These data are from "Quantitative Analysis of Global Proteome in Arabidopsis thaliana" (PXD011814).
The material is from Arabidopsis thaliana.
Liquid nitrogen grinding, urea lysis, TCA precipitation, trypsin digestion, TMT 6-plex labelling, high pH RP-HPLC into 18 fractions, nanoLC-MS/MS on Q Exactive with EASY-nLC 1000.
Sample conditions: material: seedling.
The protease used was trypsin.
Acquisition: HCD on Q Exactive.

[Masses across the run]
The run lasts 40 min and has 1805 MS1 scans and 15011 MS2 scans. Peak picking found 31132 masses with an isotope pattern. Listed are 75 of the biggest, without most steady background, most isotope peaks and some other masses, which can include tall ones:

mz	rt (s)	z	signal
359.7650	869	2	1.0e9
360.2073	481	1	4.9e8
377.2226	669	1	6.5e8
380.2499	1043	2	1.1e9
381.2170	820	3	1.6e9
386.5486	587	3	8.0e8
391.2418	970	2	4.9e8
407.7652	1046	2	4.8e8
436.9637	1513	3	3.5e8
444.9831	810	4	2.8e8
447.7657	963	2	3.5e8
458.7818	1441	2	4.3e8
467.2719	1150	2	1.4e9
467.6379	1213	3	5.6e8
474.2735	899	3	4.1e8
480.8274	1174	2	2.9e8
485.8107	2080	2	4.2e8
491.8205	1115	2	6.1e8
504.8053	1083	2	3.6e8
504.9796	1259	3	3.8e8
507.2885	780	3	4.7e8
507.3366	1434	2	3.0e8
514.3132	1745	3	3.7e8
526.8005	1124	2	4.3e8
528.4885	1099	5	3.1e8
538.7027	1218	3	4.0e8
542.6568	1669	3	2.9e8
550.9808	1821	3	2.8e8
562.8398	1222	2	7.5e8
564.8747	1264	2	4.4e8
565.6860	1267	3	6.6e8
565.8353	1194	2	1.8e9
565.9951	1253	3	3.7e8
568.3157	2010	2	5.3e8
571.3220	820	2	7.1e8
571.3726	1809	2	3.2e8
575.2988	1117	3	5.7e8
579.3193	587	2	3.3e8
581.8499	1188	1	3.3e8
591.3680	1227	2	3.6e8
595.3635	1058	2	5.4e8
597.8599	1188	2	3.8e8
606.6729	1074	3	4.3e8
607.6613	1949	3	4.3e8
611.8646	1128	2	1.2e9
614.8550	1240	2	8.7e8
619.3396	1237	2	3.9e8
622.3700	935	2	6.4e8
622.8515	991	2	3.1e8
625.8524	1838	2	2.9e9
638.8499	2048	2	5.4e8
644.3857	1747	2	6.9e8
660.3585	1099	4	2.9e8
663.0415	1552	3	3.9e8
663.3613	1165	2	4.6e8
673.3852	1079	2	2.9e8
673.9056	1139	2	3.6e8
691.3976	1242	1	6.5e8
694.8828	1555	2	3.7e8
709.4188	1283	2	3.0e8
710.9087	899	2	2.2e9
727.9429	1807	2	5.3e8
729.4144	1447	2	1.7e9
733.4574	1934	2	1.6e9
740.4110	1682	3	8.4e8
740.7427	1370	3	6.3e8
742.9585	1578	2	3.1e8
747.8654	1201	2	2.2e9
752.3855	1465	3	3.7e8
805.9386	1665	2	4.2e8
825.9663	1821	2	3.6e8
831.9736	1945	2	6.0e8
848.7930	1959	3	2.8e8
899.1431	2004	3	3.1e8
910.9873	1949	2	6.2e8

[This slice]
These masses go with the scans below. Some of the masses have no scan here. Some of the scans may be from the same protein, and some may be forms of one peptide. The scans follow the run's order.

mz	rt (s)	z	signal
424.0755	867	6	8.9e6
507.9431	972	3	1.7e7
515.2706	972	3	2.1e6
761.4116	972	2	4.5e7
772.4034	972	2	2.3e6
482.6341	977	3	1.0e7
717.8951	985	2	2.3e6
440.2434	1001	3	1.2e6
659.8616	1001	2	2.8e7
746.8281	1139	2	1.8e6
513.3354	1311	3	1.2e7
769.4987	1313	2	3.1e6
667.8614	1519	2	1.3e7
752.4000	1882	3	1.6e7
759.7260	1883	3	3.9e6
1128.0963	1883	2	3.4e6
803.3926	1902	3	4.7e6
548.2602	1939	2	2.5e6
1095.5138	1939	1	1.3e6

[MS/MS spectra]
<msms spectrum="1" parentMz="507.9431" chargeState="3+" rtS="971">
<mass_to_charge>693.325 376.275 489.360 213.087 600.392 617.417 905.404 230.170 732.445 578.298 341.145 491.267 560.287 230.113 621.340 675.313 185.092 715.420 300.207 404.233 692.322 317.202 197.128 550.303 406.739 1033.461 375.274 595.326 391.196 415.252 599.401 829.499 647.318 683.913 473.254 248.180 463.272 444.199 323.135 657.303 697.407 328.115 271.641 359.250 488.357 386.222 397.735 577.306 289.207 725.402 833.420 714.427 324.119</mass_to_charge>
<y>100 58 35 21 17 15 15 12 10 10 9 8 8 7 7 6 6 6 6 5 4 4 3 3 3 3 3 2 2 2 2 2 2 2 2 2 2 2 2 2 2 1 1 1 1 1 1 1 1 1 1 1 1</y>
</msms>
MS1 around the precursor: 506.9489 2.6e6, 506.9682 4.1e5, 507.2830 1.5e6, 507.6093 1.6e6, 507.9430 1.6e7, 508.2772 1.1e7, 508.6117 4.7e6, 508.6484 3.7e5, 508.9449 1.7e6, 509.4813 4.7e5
Labelled peaks: b5 (693.325), y1 (376.275), y2 (489.360), internal DP (213.087), y3-NH3 (600.392), y3 (617.417), b7 (905.404), whole tag (230.170), y4 (732.445), b4 (578.298), internal PDQ (341.145), b3 (491.267), b4-H2O (560.287), b5-H2O (675.313), internal DP-CO (185.092), y4-NH3 (715.420), b2 (404.233), b1 (317.202), a4 (550.303), y5-NH3²⁺ (406.739), b8 (1033.461), y5²⁺ (415.252), y5 (829.499), b3-H2O (473.254), a3 (463.272), internal DPD (328.115), y1-NH3 (359.250), b2-H2O (386.222), a1 (289.207), y4-H2O (714.427)
Likeliest peptide: (+229.16)-SSSSDPDQLK(+229.16) (99%)
Protein: L-ascorbate peroxidase S, chloroplastic/mitochondrial (APXS, Q42592)

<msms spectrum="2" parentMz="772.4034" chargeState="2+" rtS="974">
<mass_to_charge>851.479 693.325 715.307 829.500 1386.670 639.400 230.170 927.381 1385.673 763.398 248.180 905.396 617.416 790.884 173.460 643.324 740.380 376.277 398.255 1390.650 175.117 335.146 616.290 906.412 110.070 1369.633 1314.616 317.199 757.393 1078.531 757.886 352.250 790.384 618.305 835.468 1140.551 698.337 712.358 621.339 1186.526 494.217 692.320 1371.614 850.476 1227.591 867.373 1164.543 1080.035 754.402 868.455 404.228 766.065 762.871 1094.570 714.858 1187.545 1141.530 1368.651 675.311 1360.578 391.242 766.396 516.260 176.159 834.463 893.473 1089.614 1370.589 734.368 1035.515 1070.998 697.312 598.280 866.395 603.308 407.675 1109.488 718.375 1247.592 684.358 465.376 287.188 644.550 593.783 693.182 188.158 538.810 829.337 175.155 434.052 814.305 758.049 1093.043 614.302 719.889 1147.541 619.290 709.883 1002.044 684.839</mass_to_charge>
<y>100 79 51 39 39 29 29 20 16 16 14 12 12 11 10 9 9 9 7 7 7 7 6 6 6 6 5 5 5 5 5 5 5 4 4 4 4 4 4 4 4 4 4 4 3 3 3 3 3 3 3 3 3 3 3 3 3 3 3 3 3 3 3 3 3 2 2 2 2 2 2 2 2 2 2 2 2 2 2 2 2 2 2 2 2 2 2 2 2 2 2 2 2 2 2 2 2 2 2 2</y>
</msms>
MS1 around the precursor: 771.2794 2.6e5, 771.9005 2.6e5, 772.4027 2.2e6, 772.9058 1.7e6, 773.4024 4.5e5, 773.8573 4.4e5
Relative to scan 1, this peptide measures about 21.98 Da heavier. Recurring here: that scan's b1, b2, b5, y1 and y3. Moved by the same mass: that scan's b7 to 927.381, y5 to 851.479.
Labelled peaks: y5 (851.479), b5 (693.325), whole tag (230.170), b7 (927.381), precursor-H2O²⁺ (763.398), y3 (617.416), y1 (376.277), b1 (317.199), b6 (790.384), y8 (1140.551), y9 (1227.591), b2 (404.228), b5-H2O (675.311), y5-NH3 (834.463), y7-H2O (1035.515), y9²⁺ (614.302)
Likeliest peptide: (+229.16)-SSSSDPDQLK(+229.16), carrying a sodium ion in place of a proton (+21.982 Da) at an undetermined site (90%)
Protein: L-ascorbate peroxidase S, chloroplastic/mitochondrial (APXS, Q42592)

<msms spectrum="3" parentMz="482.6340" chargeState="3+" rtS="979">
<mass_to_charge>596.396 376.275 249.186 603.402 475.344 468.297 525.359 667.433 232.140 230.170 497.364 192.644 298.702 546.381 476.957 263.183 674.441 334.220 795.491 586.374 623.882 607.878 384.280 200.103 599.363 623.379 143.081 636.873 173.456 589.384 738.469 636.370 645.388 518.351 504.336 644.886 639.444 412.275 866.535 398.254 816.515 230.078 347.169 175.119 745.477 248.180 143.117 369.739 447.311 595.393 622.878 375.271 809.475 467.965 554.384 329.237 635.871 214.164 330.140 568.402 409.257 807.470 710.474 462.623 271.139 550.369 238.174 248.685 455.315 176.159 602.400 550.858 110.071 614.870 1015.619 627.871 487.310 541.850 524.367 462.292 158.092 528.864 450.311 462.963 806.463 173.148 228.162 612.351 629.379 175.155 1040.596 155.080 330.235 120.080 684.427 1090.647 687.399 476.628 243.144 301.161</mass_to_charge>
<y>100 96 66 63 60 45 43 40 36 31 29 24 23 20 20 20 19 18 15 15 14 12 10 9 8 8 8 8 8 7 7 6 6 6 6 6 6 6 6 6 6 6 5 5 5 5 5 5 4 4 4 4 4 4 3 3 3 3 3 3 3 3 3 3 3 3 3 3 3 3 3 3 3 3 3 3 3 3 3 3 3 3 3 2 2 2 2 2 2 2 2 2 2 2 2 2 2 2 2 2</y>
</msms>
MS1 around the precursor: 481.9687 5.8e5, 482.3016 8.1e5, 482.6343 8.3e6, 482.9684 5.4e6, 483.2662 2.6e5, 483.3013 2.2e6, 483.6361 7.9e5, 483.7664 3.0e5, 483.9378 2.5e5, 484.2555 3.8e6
Labelled peaks: none
Likeliest peptide: no peptide assigned

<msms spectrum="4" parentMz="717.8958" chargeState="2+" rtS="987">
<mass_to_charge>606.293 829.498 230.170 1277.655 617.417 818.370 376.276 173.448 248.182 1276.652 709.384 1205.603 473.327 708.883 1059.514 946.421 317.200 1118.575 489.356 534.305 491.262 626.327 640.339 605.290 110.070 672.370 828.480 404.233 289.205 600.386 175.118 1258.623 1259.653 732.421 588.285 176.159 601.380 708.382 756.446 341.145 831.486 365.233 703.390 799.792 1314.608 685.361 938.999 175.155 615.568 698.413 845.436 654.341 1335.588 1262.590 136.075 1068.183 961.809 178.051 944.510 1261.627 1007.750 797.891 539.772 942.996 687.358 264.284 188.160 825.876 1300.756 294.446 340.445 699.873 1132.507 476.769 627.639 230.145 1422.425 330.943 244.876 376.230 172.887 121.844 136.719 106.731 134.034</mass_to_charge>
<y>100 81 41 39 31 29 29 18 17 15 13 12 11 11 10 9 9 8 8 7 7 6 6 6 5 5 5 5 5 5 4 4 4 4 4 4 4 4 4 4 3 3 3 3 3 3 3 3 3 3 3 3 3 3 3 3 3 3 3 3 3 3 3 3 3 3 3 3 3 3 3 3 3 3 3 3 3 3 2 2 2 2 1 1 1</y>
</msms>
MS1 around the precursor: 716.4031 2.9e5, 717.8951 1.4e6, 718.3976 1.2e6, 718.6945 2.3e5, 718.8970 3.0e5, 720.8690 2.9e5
Compared with scan 1, the neutral mass is about 87.03 Da lighter. Shared peaks include scan 1's b1, b2, b3, y1, y2, y3 and y5. Shifted by that mass: scan 1's b5 to 606.293 (b4 here), b7 to 818.370 (b6 here), b8 to 946.421 (b7 here).
Labelled peaks: b4 (606.293), y5 (829.498), whole tag (230.170), y3 (617.417), b6 (818.370), y1 (376.276), precursor-NH3²⁺ (709.384), precursor-H2O²⁺ (708.883), b8 (1059.514), b7 (946.421), b1 (317.200), y8 (1118.575), y2 (489.356), b3 (491.262), b2 (404.233), a1 (289.205), y3-NH3 (600.386), b4-H2O (588.285), internal PDQ (341.145), y6 (944.510)
Likeliest peptide: (+229.16)-SSSDPDQLK(+229.16) (99%)
Protein: L-ascorbate peroxidase S, chloroplastic/mitochondrial (APXS, Q42592)

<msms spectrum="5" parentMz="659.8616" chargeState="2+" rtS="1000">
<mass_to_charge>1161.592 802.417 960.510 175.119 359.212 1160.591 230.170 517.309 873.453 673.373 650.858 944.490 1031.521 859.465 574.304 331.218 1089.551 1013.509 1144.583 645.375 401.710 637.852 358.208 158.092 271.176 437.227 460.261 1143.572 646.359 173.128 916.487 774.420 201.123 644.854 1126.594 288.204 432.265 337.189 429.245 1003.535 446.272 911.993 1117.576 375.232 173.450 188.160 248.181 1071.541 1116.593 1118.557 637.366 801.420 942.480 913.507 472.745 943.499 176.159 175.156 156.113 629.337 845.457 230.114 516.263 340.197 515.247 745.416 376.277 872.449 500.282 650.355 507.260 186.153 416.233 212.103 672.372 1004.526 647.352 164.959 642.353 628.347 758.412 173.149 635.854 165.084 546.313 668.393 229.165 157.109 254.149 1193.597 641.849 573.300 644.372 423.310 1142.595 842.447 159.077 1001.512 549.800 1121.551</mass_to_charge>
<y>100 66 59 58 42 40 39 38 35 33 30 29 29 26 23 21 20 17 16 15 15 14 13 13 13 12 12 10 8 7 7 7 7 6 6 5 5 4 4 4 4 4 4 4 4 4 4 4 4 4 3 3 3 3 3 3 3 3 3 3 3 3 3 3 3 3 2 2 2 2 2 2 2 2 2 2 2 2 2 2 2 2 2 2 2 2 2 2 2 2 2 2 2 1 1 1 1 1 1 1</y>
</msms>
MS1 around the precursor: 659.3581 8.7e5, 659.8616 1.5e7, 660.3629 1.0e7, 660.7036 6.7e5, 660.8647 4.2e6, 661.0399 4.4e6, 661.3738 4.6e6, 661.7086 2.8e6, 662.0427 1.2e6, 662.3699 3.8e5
Labelled peaks: b6 (802.417), y10 (960.510), y1 (175.119), b1 (359.212), whole tag (230.170), y5 (517.309), b7 (873.453), b5 (673.373), precursor-H2O²⁺ (650.858), b8 (944.490), b9 (1031.521), y9 (859.465), b4 (574.304), a1 (331.218), b9-H2O (1013.509), a5 (645.375), y3-NH3 (358.208), y1-NH3 (158.092), y2-NH3 (271.176), b2 (460.261), internal SL-CO (173.128), a6 (774.420), internal SL (201.123), b10-H2O (1126.594), y2 (288.204), a2 (432.265), y4-NH3 (429.245), y4 (446.272), y3 (375.232), a7 (845.457), internal AAS (230.114), y7 (745.416), y5-NH3 (500.282), internal AAS-H2O (212.103), y6-H2O (628.347), y1-H2O (157.109), internal TG (159.077)
Likeliest peptide: (+229.16)-ETGGVEAASLR (99%)
Protein: hypothetical protein (AT9943_LOCUS16861, A0A7G2F177)

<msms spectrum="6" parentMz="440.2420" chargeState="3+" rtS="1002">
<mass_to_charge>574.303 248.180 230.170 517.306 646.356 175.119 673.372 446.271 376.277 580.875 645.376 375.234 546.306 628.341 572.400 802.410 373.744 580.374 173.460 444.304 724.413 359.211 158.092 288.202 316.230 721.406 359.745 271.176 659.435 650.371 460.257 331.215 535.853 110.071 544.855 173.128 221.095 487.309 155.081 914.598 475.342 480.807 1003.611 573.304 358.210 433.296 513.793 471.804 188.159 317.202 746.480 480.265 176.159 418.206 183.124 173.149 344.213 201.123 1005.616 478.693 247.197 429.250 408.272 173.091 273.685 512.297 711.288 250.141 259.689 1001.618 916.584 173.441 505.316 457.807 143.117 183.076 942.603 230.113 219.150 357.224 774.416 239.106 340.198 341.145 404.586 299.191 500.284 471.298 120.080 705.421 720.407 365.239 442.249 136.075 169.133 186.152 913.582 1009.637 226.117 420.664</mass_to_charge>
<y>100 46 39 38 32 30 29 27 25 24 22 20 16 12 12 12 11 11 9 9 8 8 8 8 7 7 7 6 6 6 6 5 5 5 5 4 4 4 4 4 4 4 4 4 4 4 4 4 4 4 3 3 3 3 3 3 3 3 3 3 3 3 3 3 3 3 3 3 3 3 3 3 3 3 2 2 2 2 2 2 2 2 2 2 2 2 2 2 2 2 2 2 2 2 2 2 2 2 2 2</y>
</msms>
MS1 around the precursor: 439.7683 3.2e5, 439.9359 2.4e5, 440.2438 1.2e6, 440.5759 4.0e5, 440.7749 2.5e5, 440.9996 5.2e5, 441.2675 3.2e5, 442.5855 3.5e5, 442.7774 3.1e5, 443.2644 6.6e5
The same neutral mass as scan 5, in a different charge state and at about the same time. The peaks in common include scan 5's b4, b5, b6, y1, y2, y3, y4 and y5.
Labelled peaks: b4 (574.303), whole tag (230.170), y5 (517.306), y6 (646.356), y1 (175.119), b5 (673.372), y4 (446.271), a5 (645.376), y3 (375.234), a4 (546.306), y6-H2O (628.341), b6 (802.410), b1 (359.211), y1-NH3 (158.092), y2 (288.202), y2-NH3 (271.176), b2 (460.257), a1 (331.215), internal SL-CO (173.128), y3-NH3 (358.210), internal SL (201.123), y4-NH3 (429.250), internal AAS (230.113), y3-H2O (357.224), a6 (774.416), y5-NH3 (500.284), b2-H2O (442.249)
Likeliest peptide: (+229.16)-ETGGVEAASLR (99%)
Protein: hypothetical protein (AT9943_LOCUS16861, A0A7G2F177)

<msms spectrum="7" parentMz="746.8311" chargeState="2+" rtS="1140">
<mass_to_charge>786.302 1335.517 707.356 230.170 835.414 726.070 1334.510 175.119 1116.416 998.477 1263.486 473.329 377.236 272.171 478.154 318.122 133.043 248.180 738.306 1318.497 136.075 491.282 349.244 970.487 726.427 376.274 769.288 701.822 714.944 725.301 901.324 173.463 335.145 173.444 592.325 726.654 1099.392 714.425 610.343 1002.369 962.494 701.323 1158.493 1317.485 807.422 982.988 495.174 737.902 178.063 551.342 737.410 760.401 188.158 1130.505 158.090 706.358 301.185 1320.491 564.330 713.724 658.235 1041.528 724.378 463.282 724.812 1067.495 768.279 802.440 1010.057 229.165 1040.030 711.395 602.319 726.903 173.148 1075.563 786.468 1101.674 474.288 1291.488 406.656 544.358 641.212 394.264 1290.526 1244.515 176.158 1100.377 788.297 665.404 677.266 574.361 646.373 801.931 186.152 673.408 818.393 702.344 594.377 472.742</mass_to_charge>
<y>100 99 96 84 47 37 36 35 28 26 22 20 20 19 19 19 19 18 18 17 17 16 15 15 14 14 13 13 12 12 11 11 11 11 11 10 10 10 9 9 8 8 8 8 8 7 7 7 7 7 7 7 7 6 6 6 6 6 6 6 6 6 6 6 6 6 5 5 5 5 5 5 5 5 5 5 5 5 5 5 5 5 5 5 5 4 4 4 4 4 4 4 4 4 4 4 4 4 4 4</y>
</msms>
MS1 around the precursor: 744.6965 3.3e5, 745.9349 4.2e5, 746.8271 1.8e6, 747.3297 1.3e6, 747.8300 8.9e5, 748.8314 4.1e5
Labelled peaks: y5 (786.302), b4 (707.356), whole tag (230.170), b5 (835.414), y1 (175.119), y8 (1116.416), b6 (998.477), b1 (377.236), y3-NH3 (478.154), y2-NH3 (318.122), imm. C(cam) (133.043), precursor-NH3²⁺ (738.306), imm. Y (136.075), b2 (491.282), a1 (349.244), y5-NH3 (769.288), y6 (901.324), y2 (335.145), b3 (592.325), y8-NH3 (1099.392), y7 (1002.369), b7 (1158.493), y3 (495.174), a7 (1130.505), y1-NH3 (158.090), a3 (564.330), y4 (658.235), a2 (463.282), y4-NH3 (641.212), b5-NH3 (818.393)
Likeliest peptide: (+229.16)-FNTDQYC(+57.02)C(+57.02)R (99%)
Protein: Pathogenesis-related protein 5 (At1g75040, P28493)

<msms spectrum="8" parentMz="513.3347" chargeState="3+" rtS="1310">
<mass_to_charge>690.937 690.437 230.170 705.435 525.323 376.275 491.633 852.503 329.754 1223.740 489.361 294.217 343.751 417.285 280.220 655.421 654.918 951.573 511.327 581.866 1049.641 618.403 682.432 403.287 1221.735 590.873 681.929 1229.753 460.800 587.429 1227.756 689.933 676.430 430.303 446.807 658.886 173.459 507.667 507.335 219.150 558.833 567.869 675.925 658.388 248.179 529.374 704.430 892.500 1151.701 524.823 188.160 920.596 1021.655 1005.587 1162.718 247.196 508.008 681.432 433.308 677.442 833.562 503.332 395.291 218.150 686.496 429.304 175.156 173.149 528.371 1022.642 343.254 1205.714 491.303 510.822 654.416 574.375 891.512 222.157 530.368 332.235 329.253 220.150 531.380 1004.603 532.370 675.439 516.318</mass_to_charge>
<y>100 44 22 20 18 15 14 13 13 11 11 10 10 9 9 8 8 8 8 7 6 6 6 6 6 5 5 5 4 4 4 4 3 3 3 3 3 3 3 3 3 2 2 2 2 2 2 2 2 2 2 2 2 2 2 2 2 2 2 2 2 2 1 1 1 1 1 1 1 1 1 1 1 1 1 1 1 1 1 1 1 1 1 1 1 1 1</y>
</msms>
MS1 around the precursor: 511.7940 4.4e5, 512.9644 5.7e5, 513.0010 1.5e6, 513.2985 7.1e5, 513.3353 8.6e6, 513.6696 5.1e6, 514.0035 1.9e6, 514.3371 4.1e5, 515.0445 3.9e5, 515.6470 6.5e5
Labelled peaks: whole tag (230.170), y4 (705.435), b5²⁺ (525.323), y1 (376.275), y5 (852.503), y2 (489.361), b1²⁺ (294.217), b2²⁺ (343.751), b3²⁺ (417.285), y6 (951.573), b6²⁺ (581.866), b5 (1049.641), y3 (618.403), b4²⁺ (460.800), b1 (587.429), precursor-H2O³⁺ iso1 (507.667), precursor-H2O³⁺ (507.335), b4 (920.596), b6 (1162.718), b3 (833.562), b2 (686.496), b5-H2O²⁺ (516.318)
Likeliest peptide: (+229.16)-K(+229.16)VFSEIK(+229.16) (99%)
Protein: Aspartate--tRNA ligase, chloroplastic/mitochondrial (At4g33760, F4JJT9)

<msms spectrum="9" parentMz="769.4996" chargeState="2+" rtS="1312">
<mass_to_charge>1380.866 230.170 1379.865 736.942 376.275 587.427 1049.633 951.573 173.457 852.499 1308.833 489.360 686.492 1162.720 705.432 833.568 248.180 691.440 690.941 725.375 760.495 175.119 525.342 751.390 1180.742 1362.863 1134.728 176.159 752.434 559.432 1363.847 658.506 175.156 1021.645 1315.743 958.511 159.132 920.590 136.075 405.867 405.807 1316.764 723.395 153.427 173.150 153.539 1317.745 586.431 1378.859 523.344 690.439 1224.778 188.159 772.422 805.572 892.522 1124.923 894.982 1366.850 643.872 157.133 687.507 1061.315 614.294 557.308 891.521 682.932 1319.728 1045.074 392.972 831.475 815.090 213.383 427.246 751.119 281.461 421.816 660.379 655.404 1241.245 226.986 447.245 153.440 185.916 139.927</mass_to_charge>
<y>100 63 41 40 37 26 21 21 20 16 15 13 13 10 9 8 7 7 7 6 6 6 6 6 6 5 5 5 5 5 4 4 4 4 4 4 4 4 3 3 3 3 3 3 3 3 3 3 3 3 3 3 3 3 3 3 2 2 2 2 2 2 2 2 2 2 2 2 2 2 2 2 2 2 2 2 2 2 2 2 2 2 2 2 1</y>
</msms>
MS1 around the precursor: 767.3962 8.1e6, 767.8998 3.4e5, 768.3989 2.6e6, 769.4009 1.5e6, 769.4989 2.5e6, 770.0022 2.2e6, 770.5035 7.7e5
Same neutral mass as scan 8, in a different charge state and at about the same time. Recurring here: scan 8's b4, b5, b6, y1, y2, y4, y5 and y6.
Labelled peaks: whole tag (230.170), y1 (376.275), b1 (587.427), b5 (1049.633), y6 (951.573), y5 (852.499), y2 (489.360), b2 (686.492), b6 (1162.720), y4 (705.432), b3 (833.568), precursor-H2O²⁺ (760.495), a6 (1134.728), a1 (559.432), a2 (658.506), a5 (1021.645), b4 (920.590), a3 (805.572)
Likeliest peptide: (+229.16)-K(+229.16)VFSEIK(+229.16) (95%)
Protein: Aspartate--tRNA ligase, chloroplastic/mitochondrial (At4g33760, F4JJT9)

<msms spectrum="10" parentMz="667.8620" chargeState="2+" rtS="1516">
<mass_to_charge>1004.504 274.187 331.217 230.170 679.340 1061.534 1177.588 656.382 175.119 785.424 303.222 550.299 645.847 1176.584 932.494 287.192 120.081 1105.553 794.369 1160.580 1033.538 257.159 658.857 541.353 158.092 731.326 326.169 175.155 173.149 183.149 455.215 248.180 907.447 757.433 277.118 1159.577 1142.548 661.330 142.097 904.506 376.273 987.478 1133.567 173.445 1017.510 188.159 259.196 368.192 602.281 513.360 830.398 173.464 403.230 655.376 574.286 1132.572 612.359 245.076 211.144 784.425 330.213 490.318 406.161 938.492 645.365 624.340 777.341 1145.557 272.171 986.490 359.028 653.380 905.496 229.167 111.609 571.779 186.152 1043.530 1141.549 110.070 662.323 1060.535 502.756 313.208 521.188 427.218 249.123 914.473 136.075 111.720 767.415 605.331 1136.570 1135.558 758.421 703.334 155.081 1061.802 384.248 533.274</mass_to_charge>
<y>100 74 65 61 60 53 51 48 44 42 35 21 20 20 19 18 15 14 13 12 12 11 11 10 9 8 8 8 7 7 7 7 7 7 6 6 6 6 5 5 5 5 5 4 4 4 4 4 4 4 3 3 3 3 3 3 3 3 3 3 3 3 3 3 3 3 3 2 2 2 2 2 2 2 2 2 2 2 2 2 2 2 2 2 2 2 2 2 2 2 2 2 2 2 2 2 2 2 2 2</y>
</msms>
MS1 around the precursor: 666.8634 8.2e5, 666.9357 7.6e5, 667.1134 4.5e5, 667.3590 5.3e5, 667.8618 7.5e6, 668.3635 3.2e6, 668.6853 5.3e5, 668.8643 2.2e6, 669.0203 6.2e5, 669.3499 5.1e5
Labelled peaks: y8 (1004.504), y2 (274.187), b1 (331.217), whole tag (230.170), y5 (679.340), b7 (1061.534), b4 (656.382), y1 (175.119), b5 (785.424), a1 (303.222), y4 (550.299), b6 (932.494), imm. F (120.081), y6 (794.369), a7 (1033.538), y2-NH3 (257.159), precursor-H2O²⁺ (658.857), b3 (541.353), y1-NH3 (158.092), internal PIDEFE (731.326), internal PID (326.169), internal PI-CO (183.149), internal PIDE (455.215), y7 (907.447), a5 (757.433), internal EF (277.118), y5-H2O (661.330), y8-NH3 (987.478), internal PIDEF (602.281), a3 (513.360), y3 (403.230), internal DE (245.076), internal PI (211.144), internal EFE (406.161), y6-NH3 (777.341), y8-H2O (986.490), b7-H2O (1043.530), y8²⁺ (502.756), internal DEFE (521.188), internal EF-CO (249.123), b6-H2O (914.473), b5-H2O (767.415), y4-NH3 (533.274)
Likeliest peptide: (+229.16)-TPIDEFEVR (99%)
Protein: Probable carboxylesterase 7 (CXE7, Q9ZQ91)

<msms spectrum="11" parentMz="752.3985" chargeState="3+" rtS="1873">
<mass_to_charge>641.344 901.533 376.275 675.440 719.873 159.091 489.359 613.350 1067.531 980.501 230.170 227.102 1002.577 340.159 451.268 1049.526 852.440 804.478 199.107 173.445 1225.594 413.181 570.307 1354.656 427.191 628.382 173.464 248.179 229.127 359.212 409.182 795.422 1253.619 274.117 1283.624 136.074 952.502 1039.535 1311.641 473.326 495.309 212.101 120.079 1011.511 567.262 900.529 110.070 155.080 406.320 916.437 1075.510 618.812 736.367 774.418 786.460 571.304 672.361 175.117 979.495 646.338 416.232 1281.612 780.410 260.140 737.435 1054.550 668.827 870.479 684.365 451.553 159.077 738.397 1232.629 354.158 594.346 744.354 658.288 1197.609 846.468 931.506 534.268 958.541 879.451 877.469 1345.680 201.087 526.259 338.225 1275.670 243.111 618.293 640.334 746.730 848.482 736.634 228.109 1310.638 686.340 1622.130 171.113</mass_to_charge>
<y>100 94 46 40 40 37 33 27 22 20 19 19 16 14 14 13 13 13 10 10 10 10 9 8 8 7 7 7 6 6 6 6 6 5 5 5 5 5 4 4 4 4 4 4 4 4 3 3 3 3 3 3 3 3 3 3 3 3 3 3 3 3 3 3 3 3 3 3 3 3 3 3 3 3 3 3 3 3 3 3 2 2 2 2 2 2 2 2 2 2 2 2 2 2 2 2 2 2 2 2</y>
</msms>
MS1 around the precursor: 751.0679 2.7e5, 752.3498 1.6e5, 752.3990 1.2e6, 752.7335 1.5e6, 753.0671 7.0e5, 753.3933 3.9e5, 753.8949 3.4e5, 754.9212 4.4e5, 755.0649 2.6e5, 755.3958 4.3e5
Labelled peaks: b5 (641.344), y5 (901.533), y1 (376.275), y3 (675.440), imm. W (159.091), y2 (489.359), a5 (613.350), b10 (1067.531), b9 (980.501), whole tag (230.170), internal PE (227.102), y6 (1002.577), internal PGGQ (340.159), y5²⁺ (451.268), b10-H2O (1049.526), b8 (852.440), y4 (804.478), internal TP (199.107), internal PEW (413.181), b4 (570.307), b12 (1354.656), internal PGGQS (427.191), b1 (359.212), b7 (795.422), b11 (1253.619), internal SW (274.117), a9 (952.502), a10 (1039.535), internal GPG (212.101), internal GP (155.080), y4-H2O (786.460), b2 (416.232), b6 (738.397), y3²⁺ (338.225), internal GGQ (243.111), precursor-NH3³⁺ (746.730), internal TP-CO (171.113)
Likeliest peptide: (+229.16)-EGPGAPGGQSWTPEWLK(+229.16) (99%)
Protein: L-ascorbate peroxidase S, chloroplastic/mitochondrial (APXS, Q42592)

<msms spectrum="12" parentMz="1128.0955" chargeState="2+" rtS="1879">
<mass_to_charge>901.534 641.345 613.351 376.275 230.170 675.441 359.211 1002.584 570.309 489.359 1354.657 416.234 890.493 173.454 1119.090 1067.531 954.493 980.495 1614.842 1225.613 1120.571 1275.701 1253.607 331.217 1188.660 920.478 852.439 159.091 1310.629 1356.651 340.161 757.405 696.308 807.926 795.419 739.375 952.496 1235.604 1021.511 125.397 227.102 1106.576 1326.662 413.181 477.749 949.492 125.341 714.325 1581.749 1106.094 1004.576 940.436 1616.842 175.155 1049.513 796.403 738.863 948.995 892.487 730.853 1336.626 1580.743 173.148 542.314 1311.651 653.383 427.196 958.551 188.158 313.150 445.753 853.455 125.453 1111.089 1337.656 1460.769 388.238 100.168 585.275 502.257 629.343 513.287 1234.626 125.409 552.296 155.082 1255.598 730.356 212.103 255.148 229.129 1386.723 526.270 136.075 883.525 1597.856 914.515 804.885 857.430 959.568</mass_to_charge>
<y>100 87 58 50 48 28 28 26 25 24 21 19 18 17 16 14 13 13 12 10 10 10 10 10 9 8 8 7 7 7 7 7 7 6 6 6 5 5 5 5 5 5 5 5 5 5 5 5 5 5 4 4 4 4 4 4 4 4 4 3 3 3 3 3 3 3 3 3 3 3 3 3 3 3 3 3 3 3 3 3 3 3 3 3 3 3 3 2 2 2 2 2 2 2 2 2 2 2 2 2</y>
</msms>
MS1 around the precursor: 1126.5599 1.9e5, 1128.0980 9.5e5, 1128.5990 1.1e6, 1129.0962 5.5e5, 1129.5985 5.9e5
Same neutral mass as scan 11, in a different charge state and at about the same time. The peaks in common include that scan's b10, b11, b12, y1, y2, y3, y5 and y6.
Labelled peaks: y5 (901.534), b5 (641.345), a5 (613.351), y1 (376.275), whole tag (230.170), y3 (675.441), b1 (359.211), y6 (1002.584), b4 (570.309), y2 (489.359), b12 (1354.657), b2 (416.234), precursor-H2O²⁺ (1119.090), b10 (1067.531), b9 (980.495), y12 (1614.842), a11 (1225.613), y8 (1275.701), b11 (1253.607), a1 (331.217), y7 (1188.660), y15²⁺ (920.478), b8 (852.439), imm. W (159.091), internal PGGQ (340.161), y12²⁺ (807.926), b7 (795.419), b11-H2O (1235.604), internal PE (227.102), a12 (1326.662), internal PEW (413.181), y16²⁺ iso1 (949.492), b14 iso1 (1581.749), b10-H2O (1049.513), y16²⁺ (948.995), b14 (1580.743), a4 (542.314), internal PGGQS (427.196), y10 (1460.769), a2 (388.238), y8-H2O²⁺ (629.343), b3 (513.287), b4-H2O (552.296), internal GP (155.082), internal GPG (212.103), y9-NH3 (1386.723), y5-H2O (883.525)
Likeliest peptide: (+229.16)-EGPGAPGGQSWTPEWLK(+229.16) (99%)
Protein: L-ascorbate peroxidase S, chloroplastic/mitochondrial (APXS, Q42592)

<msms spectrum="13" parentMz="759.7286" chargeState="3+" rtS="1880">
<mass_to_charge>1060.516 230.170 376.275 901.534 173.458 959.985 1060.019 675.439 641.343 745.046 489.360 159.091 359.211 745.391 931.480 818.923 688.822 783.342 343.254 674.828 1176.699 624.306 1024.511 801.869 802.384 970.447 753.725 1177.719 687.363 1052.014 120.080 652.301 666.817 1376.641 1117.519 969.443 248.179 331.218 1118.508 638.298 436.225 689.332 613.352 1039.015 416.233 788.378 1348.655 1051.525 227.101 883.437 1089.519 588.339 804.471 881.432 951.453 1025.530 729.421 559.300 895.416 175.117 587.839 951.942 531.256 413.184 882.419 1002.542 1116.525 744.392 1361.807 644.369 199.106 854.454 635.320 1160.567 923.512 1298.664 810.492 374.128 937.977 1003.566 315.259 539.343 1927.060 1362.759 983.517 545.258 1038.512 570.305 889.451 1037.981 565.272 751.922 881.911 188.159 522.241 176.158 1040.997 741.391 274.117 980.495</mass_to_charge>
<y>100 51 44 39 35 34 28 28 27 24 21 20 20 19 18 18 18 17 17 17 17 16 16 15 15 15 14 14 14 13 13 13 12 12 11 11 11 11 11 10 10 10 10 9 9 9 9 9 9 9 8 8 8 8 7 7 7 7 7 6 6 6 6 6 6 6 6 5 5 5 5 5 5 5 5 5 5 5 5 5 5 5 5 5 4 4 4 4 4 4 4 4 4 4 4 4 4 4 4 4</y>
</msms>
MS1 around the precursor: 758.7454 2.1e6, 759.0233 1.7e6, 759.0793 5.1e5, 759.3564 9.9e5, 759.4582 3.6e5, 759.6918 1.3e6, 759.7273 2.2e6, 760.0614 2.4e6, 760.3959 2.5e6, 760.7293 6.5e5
Labelled peaks: none
Likeliest peptide: unknown

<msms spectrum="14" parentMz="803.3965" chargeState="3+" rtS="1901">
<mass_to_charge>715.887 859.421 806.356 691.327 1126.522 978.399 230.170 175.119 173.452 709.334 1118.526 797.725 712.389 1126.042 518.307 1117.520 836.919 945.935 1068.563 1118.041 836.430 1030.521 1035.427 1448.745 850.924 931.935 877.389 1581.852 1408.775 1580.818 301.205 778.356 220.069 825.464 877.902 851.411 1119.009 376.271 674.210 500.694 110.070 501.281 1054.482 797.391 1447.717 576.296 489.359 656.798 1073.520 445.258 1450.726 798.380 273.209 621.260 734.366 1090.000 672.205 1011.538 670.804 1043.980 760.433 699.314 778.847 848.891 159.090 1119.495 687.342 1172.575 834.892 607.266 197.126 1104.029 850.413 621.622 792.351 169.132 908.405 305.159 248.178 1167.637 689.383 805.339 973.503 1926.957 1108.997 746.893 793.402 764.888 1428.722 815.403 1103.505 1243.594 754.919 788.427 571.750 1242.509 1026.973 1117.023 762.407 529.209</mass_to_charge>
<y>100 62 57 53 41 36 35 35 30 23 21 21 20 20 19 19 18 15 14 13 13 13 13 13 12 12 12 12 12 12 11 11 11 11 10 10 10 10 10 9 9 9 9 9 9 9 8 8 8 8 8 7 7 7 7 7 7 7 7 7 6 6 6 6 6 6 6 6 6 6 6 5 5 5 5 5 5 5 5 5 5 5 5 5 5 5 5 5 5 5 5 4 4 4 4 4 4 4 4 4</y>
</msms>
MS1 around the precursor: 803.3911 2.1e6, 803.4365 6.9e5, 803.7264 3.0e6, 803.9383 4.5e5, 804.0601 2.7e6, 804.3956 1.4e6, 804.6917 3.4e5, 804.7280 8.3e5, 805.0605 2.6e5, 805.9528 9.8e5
Labelled peaks: none
Likeliest peptide: no peptide assigned

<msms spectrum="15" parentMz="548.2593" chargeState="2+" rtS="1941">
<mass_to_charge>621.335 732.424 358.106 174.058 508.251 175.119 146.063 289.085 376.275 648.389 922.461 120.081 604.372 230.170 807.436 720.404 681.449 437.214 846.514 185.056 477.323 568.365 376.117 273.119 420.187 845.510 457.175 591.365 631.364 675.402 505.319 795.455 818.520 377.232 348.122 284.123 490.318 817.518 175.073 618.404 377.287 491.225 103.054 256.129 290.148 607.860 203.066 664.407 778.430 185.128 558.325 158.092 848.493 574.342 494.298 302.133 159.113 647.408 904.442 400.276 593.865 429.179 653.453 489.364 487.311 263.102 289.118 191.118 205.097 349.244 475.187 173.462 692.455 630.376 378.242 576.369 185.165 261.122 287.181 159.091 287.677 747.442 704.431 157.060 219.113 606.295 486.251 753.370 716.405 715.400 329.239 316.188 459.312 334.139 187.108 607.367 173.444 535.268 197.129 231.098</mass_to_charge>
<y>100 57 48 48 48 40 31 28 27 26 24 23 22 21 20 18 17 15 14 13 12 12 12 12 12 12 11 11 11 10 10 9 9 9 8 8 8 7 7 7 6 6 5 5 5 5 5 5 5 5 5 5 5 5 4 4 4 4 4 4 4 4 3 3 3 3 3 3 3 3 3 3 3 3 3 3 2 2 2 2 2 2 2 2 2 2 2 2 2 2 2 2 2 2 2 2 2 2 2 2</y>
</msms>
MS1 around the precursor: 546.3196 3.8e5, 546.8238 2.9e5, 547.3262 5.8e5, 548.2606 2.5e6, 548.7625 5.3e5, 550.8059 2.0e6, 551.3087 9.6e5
Labelled peaks: y5 (621.335), b3-H2O (358.106), b1 (174.058), y4 (508.251), y1 (175.119), a1 (146.063), b2 (289.085), y8 (922.461), imm. F (120.081), y7 (807.436), y6 (720.404), y3 (437.214), internal DS-H2O (185.056), b3 (376.117), y2-NH3 (273.119), y3-NH3 (420.187), b4-H2O (457.175), a3 (348.122), internal DSV-H2O (284.123), y4-NH3 (491.225), y2 (290.148), internal DS (203.066), internal IA (185.128), y1-NH3 (158.092), internal DSV (302.133), internal SV-CO (159.113), internal FD (263.102), internal AF-CO (191.118), b4 (475.187), internal AF (219.113), internal AFD (334.139), internal SV (187.108)
Likeliest peptide: (+42.01)-MDSVIAFDR (99%)
Protein: Probable carboxylesterase 7 (CXE7, Q9ZQ91)
Another precursor seems to contribute: (+229.16)-FLNAGIFGNTK(+229.16), charge 3, m/z 547.32; its peaks: y1 (376.275), y2 (477.323), y3 (591.365), y4 (648.389), b4 (675.402), b5 (732.424), y5 (795.455), b6 (845.510)

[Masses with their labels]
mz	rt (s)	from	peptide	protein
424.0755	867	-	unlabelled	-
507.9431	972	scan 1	(+229.16)-SSSSDPDQLK(+229.16)	APXS
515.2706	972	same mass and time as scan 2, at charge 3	(+229.16)-SSSSDPDQLK(+229.16) + a sodium ion in place of a proton (+21.982 Da) (site open)	APXS
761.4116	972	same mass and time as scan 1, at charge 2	(+229.16)-SSSSDPDQLK(+229.16)	APXS
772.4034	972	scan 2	(+229.16)-SSSSDPDQLK(+229.16) with a sodium ion in place of a proton (+21.982 Da) (unlocalised)	APXS
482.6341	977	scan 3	unlabelled	-
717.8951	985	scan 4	(+229.16)-SSSDPDQLK(+229.16)	APXS
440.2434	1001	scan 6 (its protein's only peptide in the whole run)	(+229.16)-ETGGVEAASLR	hypothetical protein (A0A7G2F177) (rests on one peptide)
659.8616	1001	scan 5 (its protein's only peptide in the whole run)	(+229.16)-ETGGVEAASLR	hypothetical protein (A0A7G2F177) (rests on one peptide)
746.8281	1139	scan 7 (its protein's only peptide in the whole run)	(+229.16)-FNTDQYC(+57.02)C(+57.02)R	At1g75040 (rests on one peptide)
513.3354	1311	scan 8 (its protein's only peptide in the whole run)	(+229.16)-K(+229.16)VFSEIK(+229.16)	At4g33760 (rests on one peptide)
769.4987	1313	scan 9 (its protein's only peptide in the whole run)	(+229.16)-K(+229.16)VFSEIK(+229.16)	At4g33760 (rests on one peptide)
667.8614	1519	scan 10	(+229.16)-TPIDEFEVR	CXE7
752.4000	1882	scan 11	(+229.16)-EGPGAPGGQSWTPEWLK(+229.16)	APXS
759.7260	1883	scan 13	unlabelled	-
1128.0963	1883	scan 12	(+229.16)-EGPGAPGGQSWTPEWLK(+229.16)	APXS
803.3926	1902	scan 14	unlabelled	-
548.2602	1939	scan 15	(+42.01)-MDSVIAFDR	CXE7
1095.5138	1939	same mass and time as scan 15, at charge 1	(+42.01)-MDSVIAFDR	CXE7

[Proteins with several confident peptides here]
- Scans 1, 2, 4, 11 and 12: 3 peptides of L-ascorbate peroxidase S, chloroplastic/mitochondrial (APXS, Q42592). These scans cover residues 99-108 and 284-300 of its 372 residues.
- Scans 10 and 15: 2 peptides of Probable carboxylesterase 7 (CXE7, Q9ZQ91). These scans cover residues 1-9 and 196-204 of its 312 residues.